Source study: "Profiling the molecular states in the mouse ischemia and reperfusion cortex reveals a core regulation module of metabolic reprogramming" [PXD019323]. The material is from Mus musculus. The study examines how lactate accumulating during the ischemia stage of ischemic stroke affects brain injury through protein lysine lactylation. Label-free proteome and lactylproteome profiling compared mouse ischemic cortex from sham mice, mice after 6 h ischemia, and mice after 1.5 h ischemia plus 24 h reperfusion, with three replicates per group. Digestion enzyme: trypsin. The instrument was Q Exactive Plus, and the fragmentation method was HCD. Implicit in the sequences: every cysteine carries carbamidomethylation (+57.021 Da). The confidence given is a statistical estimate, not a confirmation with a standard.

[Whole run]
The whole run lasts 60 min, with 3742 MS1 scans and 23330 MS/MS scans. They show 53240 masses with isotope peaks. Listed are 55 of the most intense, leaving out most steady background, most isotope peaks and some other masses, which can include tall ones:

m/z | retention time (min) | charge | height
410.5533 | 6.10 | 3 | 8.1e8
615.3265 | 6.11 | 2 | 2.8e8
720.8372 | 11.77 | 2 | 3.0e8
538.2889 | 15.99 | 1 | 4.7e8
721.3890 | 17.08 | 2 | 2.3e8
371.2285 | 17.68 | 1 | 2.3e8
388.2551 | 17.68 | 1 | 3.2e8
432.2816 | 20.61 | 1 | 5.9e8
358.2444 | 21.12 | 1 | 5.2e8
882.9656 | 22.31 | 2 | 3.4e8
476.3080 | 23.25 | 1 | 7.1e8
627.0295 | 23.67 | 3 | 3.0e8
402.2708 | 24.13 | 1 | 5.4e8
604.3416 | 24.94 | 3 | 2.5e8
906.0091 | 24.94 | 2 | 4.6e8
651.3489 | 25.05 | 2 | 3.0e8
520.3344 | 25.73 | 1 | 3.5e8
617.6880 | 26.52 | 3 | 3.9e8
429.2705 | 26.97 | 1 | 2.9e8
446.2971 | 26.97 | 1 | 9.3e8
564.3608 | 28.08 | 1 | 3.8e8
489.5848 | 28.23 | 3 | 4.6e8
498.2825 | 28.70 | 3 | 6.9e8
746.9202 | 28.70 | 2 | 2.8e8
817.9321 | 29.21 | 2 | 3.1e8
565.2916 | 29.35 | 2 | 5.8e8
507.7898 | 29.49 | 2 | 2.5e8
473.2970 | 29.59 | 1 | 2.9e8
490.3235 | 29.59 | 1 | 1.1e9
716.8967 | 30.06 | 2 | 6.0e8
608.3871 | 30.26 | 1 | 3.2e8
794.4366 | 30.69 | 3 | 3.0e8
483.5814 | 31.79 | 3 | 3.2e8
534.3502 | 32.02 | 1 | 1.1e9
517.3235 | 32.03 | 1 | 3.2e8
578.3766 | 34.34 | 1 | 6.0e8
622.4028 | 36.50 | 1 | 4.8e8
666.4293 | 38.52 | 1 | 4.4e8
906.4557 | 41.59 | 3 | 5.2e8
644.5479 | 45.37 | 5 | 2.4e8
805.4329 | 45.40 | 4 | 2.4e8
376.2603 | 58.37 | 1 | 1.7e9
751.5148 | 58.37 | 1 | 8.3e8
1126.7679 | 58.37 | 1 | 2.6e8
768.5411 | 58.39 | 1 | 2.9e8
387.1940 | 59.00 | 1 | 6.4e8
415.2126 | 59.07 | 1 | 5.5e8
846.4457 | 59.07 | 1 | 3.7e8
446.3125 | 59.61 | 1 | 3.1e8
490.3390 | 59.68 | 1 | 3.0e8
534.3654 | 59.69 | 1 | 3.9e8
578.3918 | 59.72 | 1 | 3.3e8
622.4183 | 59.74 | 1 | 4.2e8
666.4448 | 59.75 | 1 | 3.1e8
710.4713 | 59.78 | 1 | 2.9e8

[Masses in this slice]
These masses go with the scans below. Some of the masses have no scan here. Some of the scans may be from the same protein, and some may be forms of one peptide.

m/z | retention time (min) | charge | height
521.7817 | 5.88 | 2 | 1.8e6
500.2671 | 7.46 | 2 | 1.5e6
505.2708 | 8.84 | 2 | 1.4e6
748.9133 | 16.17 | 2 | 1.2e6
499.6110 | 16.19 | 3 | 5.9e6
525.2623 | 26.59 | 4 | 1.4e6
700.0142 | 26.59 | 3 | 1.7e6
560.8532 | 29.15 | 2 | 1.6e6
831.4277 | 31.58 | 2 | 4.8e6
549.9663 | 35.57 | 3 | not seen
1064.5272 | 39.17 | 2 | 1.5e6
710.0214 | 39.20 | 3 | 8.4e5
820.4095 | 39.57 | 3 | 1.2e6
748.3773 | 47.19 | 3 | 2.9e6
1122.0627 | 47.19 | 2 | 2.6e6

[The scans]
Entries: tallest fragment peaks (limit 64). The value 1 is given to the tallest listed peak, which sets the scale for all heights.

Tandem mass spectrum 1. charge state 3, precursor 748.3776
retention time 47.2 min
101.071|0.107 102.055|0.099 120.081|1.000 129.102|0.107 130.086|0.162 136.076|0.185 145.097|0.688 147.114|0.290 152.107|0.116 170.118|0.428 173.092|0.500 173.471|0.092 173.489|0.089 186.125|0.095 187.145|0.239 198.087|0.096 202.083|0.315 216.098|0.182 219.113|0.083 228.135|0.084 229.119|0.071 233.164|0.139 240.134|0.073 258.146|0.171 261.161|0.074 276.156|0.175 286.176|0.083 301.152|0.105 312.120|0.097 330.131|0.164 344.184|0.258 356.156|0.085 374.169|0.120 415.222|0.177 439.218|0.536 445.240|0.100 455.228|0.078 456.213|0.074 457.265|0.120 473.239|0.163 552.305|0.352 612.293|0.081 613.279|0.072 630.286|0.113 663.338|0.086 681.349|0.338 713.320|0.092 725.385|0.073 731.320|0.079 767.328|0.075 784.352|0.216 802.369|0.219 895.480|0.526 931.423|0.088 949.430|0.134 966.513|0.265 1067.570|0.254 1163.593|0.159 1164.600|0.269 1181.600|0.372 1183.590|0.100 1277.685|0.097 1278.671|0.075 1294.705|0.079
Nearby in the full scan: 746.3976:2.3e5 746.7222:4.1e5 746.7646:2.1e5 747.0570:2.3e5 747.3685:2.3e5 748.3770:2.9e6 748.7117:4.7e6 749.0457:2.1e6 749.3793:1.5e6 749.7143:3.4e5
Identified fragments:
147.114,y1+
276.156,y2+
439.218,y3+
552.305,y4+
681.349,y5+
895.480,y6+
966.513,y7+
1067.570,y8+
1181.600,y9+
1294.705,y10+
173.092,b2+
374.169,b4+
473.239,b5+
731.320,b7+
802.369,b8+
949.430,b9+
129.102,y1-H2O+
130.086,y1-NH3+
258.146,y2-H2O+
663.338,y5-H2O+
1163.593,y9-H2O+
1164.600,y9-NH3+
1277.685,y10-NH3+
356.156,b4-H2O+
455.228,b5-H2O+
456.213,b5-NH3+
713.320,b7-H2O+
784.352,b8-H2O+
931.423,b9-H2O+
145.097,a2+
445.240,a5+
198.087,NT-H2O internal
202.083,SN internal
216.098,NT internal
219.113,AF internal
228.135,IN internal
229.119,VE internal
233.164,FI-CO internal
261.161,FI internal
286.176,AK(hib) internal
301.152,SNV internal
312.120,EEA-H2O internal
330.131,EEA internal
344.184,K(hib)E internal
415.222,AK(hib)E internal
457.265,K(hib)EI internal
102.055,E immonium
120.081,F immonium
136.076,Y immonium
Candidate: TASNVEEAFINTAK(hib)EIYEK
Confidence: highly likely

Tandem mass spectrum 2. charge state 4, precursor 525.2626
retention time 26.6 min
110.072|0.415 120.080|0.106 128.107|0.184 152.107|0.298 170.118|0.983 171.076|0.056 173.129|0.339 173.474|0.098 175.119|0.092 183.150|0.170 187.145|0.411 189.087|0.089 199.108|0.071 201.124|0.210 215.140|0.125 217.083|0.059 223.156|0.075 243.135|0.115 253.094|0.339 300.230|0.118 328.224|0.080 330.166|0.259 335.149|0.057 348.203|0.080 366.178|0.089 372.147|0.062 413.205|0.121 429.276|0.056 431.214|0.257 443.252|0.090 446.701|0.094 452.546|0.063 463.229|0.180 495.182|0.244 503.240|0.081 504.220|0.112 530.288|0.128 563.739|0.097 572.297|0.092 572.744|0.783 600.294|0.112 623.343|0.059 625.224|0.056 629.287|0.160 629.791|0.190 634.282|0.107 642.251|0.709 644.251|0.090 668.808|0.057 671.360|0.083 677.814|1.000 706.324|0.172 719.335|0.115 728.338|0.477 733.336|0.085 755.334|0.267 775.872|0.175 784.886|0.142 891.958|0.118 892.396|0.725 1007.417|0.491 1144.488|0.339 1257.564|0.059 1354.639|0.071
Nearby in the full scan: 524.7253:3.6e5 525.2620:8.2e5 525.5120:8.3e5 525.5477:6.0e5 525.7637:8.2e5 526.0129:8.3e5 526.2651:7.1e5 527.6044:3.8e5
Identified fragments:
175.119,y1+
335.149,y2+
495.182,y3+
642.251,y4+
755.334,y5+
892.396,y6+
446.701,y6++
1007.417,y7+
504.220,y7++
1144.488,y8+
572.744,y8++
1257.564,y9+
629.287,y9++
677.814,y10++
728.338,y11++
784.886,y12++
201.124,b2+
530.288,b4+
625.224,y4-NH3+
563.739,y8-H2O++
668.808,y10-H2O++
719.335,y11-H2O++
775.872,y12-H2O++
173.129,a2+
187.145,LT-CO internal
189.087,TD-CO internal
199.108,TP internal
215.140,LT internal
217.083,TD internal
253.094,HD internal
300.230,K(hib)L-CO internal
328.224,K(hib)L internal
330.166,DK(hib) internal
348.203,PIH internal
366.178,IHD internal
413.205,TDK(hib)-H2O internal
429.276,K(hib)LT internal
431.214,TDK(hib) internal
443.252,DK(hib)L internal
463.229,PIHD internal
503.240,IHDH internal
600.294,PIHDH internal
110.072,H immonium
120.080,F immonium
629.791,y9++ M+1
Candidate: VTDK(hib)LTPIHDHIFCCR
Confidence: highly likely

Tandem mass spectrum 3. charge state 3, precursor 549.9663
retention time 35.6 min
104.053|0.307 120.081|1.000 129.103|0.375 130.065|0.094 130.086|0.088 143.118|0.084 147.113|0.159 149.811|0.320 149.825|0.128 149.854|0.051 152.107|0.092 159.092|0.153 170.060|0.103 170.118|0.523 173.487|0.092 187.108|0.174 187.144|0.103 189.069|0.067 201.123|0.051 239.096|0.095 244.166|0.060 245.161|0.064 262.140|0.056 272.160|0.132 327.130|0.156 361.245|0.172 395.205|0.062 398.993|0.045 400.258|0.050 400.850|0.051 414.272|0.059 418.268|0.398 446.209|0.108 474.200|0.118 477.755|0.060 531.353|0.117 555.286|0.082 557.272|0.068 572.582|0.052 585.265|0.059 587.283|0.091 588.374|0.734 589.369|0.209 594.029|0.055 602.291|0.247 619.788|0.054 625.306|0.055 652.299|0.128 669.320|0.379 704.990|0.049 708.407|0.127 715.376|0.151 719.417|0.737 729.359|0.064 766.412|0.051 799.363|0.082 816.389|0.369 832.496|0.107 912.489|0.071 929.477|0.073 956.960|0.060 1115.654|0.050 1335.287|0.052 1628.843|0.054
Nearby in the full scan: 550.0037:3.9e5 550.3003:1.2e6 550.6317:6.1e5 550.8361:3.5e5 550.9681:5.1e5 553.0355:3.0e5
Identified fragments:
147.113,y1+
361.245,y2+
418.268,y3+
531.353,y4+
588.374,y5+
719.417,y6+
832.496,y7+
555.286,b5+
669.320,b6+
816.389,b7+
929.477,b8+
129.103,y1-H2O+
130.086,y1-NH3+
400.258,y3-H2O+
201.123,y3-NH3++
652.299,b6-NH3+
799.363,b7-NH3+
187.108,a2+
189.069,MG internal
244.166,GK(hib)-CO internal
272.160,GK(hib) internal
327.130,PDN internal
474.200,PDNF internal
587.283,PDNFL internal
104.053,M immonium
120.081,F immonium
Candidate: DVKPDNFLMGLGK(hib)K
Confidence: highly likely

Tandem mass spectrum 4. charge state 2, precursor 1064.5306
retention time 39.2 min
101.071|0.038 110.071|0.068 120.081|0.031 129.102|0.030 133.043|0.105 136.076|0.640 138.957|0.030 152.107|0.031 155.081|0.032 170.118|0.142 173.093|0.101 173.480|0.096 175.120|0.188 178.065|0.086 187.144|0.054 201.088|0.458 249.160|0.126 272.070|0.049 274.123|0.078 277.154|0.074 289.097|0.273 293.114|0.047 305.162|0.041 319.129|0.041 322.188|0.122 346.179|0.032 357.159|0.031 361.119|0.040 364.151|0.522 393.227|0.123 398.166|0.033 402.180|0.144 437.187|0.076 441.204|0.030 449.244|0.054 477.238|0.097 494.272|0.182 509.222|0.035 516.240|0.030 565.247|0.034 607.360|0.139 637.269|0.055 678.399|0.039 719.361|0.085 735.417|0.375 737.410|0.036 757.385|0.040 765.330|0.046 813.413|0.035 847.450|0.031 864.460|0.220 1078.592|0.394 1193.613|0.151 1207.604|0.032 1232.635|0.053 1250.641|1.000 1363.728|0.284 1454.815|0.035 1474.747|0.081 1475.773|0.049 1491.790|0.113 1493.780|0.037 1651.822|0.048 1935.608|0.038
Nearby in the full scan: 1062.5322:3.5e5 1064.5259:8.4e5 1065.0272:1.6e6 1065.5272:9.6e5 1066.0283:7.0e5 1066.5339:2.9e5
Identified fragments:
175.120,y1+
322.188,y2+
393.227,y3+
494.272,y4+
607.360,y5+
678.399,y6+
735.417,y7+
864.460,y8+
1078.592,y9+
1193.613,y10+
1250.641,y11+
1363.728,y12+
1491.790,y13+
1651.822,y14+
201.088,b2+
364.151,b3+
477.238,b4+
637.269,b5+
765.330,b6+
305.162,y2-NH3+
1232.635,y11-H2O+
1474.747,y13-NH3+
173.093,a2+
449.244,a4+
249.160,YL-CO internal
274.123,LC internal
277.154,YL internal
289.097,CQ internal
293.114,EY internal
402.180,LCQ internal
437.187,YLC internal
565.247,YLCQ internal
101.071,Q immonium
120.081,F immonium
133.043,C(cam) immonium
136.076,Y immonium
Candidate: AEYLCQIGDK(hib)EGALTAFR
Confidence: highly likely

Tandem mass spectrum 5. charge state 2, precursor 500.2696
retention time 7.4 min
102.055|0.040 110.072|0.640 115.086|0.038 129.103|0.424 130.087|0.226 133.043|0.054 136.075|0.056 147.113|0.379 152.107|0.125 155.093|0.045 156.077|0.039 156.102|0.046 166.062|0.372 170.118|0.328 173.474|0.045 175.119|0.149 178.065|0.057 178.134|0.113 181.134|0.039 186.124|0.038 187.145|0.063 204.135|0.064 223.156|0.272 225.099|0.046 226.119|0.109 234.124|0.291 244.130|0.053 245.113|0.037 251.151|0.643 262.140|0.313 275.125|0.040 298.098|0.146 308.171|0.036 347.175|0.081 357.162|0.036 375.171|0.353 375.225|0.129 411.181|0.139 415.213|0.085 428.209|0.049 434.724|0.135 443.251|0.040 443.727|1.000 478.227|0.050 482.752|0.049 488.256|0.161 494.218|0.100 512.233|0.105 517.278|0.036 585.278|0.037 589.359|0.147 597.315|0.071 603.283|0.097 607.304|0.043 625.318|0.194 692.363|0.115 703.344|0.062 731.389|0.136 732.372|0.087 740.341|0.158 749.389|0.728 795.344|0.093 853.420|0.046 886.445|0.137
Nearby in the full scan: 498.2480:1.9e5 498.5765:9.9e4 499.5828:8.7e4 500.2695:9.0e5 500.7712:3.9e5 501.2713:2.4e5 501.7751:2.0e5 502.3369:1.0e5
Identified fragments:
147.113,y1+
262.140,y2+
375.225,y3+
589.359,y4+
749.389,y5+
886.445,y6+
443.727,y6++
251.151,b2+
411.181,b3+
625.318,b4+
853.420,b6+
129.103,y1-H2O+
130.087,y1-NH3+
244.130,y2-H2O+
245.113,y2-NH3+
434.724,y6-H2O++
607.304,b4-H2O+
223.156,a2+
597.315,a4+
298.098,HC internal
347.175,CK(hib)-CO internal
375.171,CK(hib) internal
443.251,K(hib)ID internal
488.256,CK(hib)I internal
512.233,HCK(hib) internal
603.283,CK(hib)ID internal
110.072,H immonium
133.043,C(cam) immonium
Candidate: LHCK(hib)IDK
Confidence: highly likely

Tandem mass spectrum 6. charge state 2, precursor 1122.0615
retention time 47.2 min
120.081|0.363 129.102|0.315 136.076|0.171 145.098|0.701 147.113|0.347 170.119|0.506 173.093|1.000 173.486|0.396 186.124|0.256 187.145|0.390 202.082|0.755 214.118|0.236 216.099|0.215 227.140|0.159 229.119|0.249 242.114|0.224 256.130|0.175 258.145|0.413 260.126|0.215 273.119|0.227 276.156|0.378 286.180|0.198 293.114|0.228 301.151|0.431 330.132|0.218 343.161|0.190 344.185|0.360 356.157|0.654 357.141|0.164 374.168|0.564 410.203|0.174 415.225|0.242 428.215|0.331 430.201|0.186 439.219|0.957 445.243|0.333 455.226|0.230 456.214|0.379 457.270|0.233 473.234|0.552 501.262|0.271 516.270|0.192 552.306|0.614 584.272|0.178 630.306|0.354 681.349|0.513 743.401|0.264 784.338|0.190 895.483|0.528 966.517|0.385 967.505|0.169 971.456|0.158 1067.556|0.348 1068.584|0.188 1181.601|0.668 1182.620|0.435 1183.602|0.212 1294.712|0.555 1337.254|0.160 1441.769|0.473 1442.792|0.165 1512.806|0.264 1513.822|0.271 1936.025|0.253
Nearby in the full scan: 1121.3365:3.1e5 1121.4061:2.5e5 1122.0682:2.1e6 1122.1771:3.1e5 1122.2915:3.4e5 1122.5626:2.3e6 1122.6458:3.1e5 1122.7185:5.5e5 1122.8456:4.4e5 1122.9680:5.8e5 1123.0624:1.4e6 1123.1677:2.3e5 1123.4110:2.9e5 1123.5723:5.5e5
Same neutral mass as scan 1, in a different charge state and at about the same time. Recurring here: scan 1's y3+, y4+, y5+, y6+, y7+, y8+, y9+ and y10+.
Identified fragments:
147.113,y1+
276.156,y2+
439.219,y3+
552.306,y4+
681.349,y5+
895.483,y6+
966.517,y7+
1067.556,y8+
1181.601,y9+
1294.712,y10+
1441.769,y11+
1512.806,y12+
173.093,b2+
260.126,b3+
374.168,b4+
473.234,b5+
129.102,y1-H2O+
258.145,y2-H2O+
242.114,b3-H2O+
356.157,b4-H2O+
357.141,b4-NH3+
455.226,b5-H2O+
456.214,b5-NH3+
584.272,b6-H2O+
784.338,b8-H2O+
145.098,a2+
445.243,a5+
186.124,NV-CO internal
202.082,SN internal
214.118,NV internal
216.099,NT internal
229.119,VE internal
273.119,ASN internal
286.180,AK(hib) internal
293.114,YE internal
301.151,SNV internal
330.132,EEA internal
343.161,NVE internal
344.185,K(hib)E internal
457.270,K(hib)EI internal
516.270,TAK(hib)E internal
120.081,F immonium
136.076,Y immonium
1513.822,y12+ M+1
Candidate: TASNVEEAFINTAK(hib)EIYEK
Confidence: highly likely

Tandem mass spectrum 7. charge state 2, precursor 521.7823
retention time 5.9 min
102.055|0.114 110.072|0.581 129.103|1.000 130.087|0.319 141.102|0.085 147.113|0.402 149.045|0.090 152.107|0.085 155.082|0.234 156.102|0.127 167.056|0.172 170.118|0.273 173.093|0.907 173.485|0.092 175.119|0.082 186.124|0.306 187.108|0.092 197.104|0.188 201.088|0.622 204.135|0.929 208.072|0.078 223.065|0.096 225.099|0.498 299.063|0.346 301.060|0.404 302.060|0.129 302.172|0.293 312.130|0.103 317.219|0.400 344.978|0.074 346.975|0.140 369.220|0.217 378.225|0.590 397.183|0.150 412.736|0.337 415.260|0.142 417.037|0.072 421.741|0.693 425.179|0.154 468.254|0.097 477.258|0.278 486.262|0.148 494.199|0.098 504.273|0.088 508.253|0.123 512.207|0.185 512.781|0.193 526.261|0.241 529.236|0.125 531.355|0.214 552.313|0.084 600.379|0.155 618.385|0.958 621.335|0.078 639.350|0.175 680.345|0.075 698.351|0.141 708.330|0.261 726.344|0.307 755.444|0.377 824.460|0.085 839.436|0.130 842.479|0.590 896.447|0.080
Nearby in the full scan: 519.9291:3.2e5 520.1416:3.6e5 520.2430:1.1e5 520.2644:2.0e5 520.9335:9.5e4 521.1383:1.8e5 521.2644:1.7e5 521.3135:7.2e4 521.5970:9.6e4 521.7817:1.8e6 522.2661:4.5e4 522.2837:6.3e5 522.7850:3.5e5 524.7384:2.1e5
Identified fragments:
147.113,y1+
204.135,y2+
317.219,y3+
531.355,y4+
618.385,y5+
755.444,y6+
378.225,y6++
842.479,y7+
421.741,y7++
486.262,y8++
201.088,b2+
425.179,b4+
512.207,b5+
726.344,b6+
839.436,b7+
896.447,b8+
129.103,y1-H2O+
130.087,y1-NH3+
186.124,y2-H2O+
187.108,y2-NH3+
600.379,y5-H2O+
369.220,y6-H2O++
824.460,y7-H2O+
412.736,y7-H2O++
477.258,y8-H2O++
494.199,b5-H2O+
708.330,b6-H2O+
173.093,a2+
397.183,a4+
698.351,a6+
512.781,prec-H2O++
197.104,SH-CO internal
225.099,SH internal
302.172,SK(hib) internal
312.130,SHS internal
415.260,SK(hib)L internal
526.261,SHSK(hib) internal
552.313,HSK(hib)L internal
102.055,E immonium
110.072,H immonium
Candidate: AESHSK(hib)LGK
Confidence: highly likely

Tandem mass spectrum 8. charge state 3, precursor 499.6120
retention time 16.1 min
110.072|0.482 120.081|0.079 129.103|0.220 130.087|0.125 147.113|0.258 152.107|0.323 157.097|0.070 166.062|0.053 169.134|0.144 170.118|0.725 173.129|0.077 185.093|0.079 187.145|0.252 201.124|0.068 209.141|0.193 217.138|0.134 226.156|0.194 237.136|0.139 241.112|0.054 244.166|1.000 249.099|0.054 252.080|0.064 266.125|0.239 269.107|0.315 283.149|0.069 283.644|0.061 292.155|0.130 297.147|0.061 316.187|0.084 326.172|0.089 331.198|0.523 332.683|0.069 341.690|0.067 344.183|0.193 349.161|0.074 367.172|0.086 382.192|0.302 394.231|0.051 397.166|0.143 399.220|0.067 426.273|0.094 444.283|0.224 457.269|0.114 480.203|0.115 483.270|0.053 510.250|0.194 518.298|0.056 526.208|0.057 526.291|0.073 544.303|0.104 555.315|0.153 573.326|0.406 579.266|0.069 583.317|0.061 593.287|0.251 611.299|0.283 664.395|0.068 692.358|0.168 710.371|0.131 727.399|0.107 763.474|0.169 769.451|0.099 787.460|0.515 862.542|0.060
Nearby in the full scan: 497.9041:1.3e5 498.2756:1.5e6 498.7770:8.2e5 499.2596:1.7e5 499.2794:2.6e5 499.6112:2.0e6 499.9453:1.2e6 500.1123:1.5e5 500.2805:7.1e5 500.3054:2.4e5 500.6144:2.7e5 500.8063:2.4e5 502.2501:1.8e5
Identified fragments:
147.113,y1+
244.166,y2+
331.198,y3+
444.283,y4+
573.326,y5+
787.460,y6+
394.231,y6++
382.192,b3+
510.250,b4+
611.299,b5+
710.371,b6+
129.103,y1-H2O+
130.087,y1-NH3+
226.156,y2-H2O+
157.097,y3-H2O++
426.273,y4-H2O+
555.315,y5-H2O+
769.451,y6-H2O+
593.287,b5-H2O+
297.147,b5-H2O++
217.138,a2+
173.129,TV-CO internal
185.093,SP internal
201.124,TV internal
241.112,MH-CO internal
266.125,HQ internal
269.107,MH internal
316.187,K(hib)E-CO internal
326.172,K(hib)E-H2O internal
344.183,K(hib)E internal
349.161,HQT-H2O internal
367.172,HQT internal
397.166,MHQ internal
457.269,K(hib)EL internal
544.303,TVK(hib)E internal
110.072,H immonium
Candidate: IMHQTVK(hib)ELSPK
Confidence: highly likely

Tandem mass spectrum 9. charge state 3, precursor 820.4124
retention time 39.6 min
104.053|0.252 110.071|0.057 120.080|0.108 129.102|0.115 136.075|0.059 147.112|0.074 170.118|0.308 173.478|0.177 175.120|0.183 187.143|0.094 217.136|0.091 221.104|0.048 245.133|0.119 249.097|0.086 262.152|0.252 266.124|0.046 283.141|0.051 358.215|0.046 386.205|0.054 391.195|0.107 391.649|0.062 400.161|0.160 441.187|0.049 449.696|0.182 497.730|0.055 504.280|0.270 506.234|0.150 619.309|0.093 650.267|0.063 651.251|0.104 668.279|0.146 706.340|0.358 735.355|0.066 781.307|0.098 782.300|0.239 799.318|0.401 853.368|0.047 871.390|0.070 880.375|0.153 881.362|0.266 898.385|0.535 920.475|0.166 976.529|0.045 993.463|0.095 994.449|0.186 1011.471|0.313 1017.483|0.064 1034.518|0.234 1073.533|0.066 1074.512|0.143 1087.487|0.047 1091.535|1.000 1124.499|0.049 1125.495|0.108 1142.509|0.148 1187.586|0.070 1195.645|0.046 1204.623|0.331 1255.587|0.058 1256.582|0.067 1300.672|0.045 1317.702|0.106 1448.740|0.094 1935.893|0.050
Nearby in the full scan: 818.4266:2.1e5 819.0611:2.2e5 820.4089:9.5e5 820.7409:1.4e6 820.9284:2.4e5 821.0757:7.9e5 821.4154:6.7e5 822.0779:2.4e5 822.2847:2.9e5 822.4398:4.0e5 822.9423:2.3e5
Identified fragments:
175.120,y1+
262.152,y2+
391.195,y3+
504.280,y4+
619.309,y5+
706.340,y6+
920.475,y7+
1034.518,y8+
1091.535,y9+
1204.623,y10+
1317.702,y11+
1448.740,y12+
266.124,b2+
668.279,b6+
799.318,b7+
400.161,b7++
898.385,b8+
449.696,b8++
1011.471,b9+
506.234,b9++
1142.509,b10+
1255.587,b11+
1017.483,y8-NH3+
1073.533,y9-H2O+
1074.512,y9-NH3+
1187.586,y10-NH3+
1300.672,y11-NH3+
249.097,b2-NH3+
650.267,b6-H2O+
651.251,b6-NH3+
781.307,b7-H2O+
782.300,b7-NH3+
391.649,b7-NH3++
880.375,b8-H2O+
881.362,b8-NH3+
441.187,b8-NH3++
993.463,b9-H2O+
994.449,b9-NH3+
497.730,b9-NH3++
1124.499,b10-H2O+
1125.495,b10-NH3+
217.136,IM-CO internal
245.133,IM internal
358.215,IML internal
386.205,GNK(hib) internal
104.053,M immonium
110.071,H immonium
1256.582,b11+ M+1
Candidate: QHSNSNMVIMLIGNK(hib)SDLESR
Confidence: highly likely

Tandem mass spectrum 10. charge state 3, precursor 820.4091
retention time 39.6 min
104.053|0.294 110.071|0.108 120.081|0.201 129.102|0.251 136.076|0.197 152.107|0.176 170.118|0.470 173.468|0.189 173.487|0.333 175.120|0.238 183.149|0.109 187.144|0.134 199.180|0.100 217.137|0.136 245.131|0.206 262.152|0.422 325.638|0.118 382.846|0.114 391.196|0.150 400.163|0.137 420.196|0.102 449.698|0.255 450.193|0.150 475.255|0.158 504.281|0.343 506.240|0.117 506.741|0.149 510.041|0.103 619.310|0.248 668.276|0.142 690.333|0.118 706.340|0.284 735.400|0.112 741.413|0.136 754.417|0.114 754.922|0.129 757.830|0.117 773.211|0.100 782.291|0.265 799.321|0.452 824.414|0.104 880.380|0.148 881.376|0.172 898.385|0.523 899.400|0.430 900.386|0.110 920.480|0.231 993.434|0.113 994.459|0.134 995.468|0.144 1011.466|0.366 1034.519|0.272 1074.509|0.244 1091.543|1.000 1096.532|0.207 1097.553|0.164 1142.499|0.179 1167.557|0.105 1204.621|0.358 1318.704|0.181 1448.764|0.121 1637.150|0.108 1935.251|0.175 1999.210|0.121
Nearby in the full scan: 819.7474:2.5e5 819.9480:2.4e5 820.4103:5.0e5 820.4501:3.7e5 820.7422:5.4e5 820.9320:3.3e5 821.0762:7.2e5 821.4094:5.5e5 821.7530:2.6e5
Same precursor as scan 9 and at about the same time. Recurring here: that scan's y4+, y5+, y6+, y7+, y8+, y9+, y10+ and y12+.
Identified fragments:
175.120,y1+
262.152,y2+
391.196,y3+
504.281,y4+
619.310,y5+
706.340,y6+
920.480,y7+
1034.519,y8+
1091.543,y9+
1204.621,y10+
1448.764,y12+
1097.553,y19++
668.276,b6+
799.321,b7+
400.163,b7++
898.385,b8+
449.698,b8++
1011.466,b9+
506.240,b9++
1142.499,b10+
1074.509,y9-NH3+
325.638,b6-H2O++
782.291,b7-NH3+
880.380,b8-H2O+
994.459,b9-NH3+
217.137,IM-CO internal
245.131,IM internal
104.053,M immonium
110.071,H immonium
995.468,b9-NH3+ M+1
Candidate: QHSNSNMVIMLIGNK(hib)SDLESR
Confidence: highly likely

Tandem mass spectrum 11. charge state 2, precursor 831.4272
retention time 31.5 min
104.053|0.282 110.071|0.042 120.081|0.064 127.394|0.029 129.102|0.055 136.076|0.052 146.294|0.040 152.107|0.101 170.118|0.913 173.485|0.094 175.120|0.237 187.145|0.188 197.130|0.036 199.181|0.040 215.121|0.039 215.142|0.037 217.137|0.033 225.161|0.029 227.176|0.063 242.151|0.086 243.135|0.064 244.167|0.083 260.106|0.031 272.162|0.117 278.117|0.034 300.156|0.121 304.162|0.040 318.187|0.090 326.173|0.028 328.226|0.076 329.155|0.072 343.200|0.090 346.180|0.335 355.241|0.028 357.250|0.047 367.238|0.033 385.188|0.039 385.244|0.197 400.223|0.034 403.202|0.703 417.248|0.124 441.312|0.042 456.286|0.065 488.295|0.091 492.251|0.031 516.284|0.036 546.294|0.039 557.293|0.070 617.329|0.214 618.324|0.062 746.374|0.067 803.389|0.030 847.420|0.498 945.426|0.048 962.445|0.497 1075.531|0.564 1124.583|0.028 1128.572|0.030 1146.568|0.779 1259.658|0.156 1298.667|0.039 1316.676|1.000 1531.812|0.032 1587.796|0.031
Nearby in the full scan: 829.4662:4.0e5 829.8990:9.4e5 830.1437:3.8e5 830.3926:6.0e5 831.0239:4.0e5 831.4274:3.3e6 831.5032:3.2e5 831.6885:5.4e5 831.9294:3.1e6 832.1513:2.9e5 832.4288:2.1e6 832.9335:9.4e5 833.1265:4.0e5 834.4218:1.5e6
Identified fragments:
175.120,y1+
304.162,y2+
417.248,y3+
546.294,y4+
617.329,y5+
746.374,y6+
847.420,y7+
962.445,y8+
1075.531,y9+
1146.568,y10+
1259.658,y11+
1316.676,y12+
346.180,b2+
403.202,b3+
516.284,b4+
400.223,y3-NH3+
945.426,y8-NH3+
1298.667,y12-H2O+
329.155,b2-NH3+
385.188,b3-H2O+
318.187,a2+
488.295,a4+
215.142,EL-CO internal
242.151,GLA internal
243.135,EL internal
244.167,K(hib)G-CO internal
272.162,K(hib)G internal
300.156,ALD internal
385.244,K(hib)GL internal
456.286,K(hib)GLA internal
104.053,M immonium
Candidate: MK(hib)GLALDTEAELER
Confidence: highly likely

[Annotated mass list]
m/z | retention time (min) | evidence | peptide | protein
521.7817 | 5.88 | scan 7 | AESHSK(hib)LGK | Snap47
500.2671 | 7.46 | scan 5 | LHCK(hib)IDK | Psmd6
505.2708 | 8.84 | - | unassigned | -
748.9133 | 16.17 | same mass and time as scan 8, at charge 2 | IMHQTVK(hib)ELSPK | Hk1
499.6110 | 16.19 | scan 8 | IMHQTVK(hib)ELSPK | Hk1
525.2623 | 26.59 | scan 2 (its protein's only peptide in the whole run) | VTDK(hib)LTPIHDHIFCCR | Psmb6 (rests on one peptide)
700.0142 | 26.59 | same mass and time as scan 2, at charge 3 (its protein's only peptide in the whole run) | VTDK(hib)LTPIHDHIFCCR | Psmb6 (rests on one peptide)
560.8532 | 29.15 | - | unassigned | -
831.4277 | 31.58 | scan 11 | MK(hib)GLALDTEAELER | Snap47
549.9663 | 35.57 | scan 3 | DVKPDNFLMGLGK(hib)K | Csnk1d (or a close relative)
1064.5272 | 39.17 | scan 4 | AEYLCQIGDK(hib)EGALTAFR | Psmd6
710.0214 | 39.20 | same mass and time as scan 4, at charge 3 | AEYLCQIGDK(hib)EGALTAFR | Psmd6
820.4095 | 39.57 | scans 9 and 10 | QHSNSNMVIMLIGNK(hib)SDLESR | Rab2a
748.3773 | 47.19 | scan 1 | TASNVEEAFINTAK(hib)EIYEK | Rab2a
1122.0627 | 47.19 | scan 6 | TASNVEEAFINTAK(hib)EIYEK | Rab2a

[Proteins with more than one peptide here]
- Scans 1, 6, 9 and 10: 2 peptides of Ras-related protein Rab-2A (Rab2a, P53994). These scans cover residues 106-126 and 152-170 of its 212 residues.
- Scans 4 and 5: 2 peptides of 26S proteasome non-ATPase regulatory subunit 6 (Psmd6, Q99JI4). These scans cover residues 108-125 and 343-349 of its 389 residues.
- Scans 7 and 11: 2 peptides of Synaptosomal-associated protein 47 (Snap47, Q8R570). These scans cover residues 220-228 and 370-383 of its 413 residues.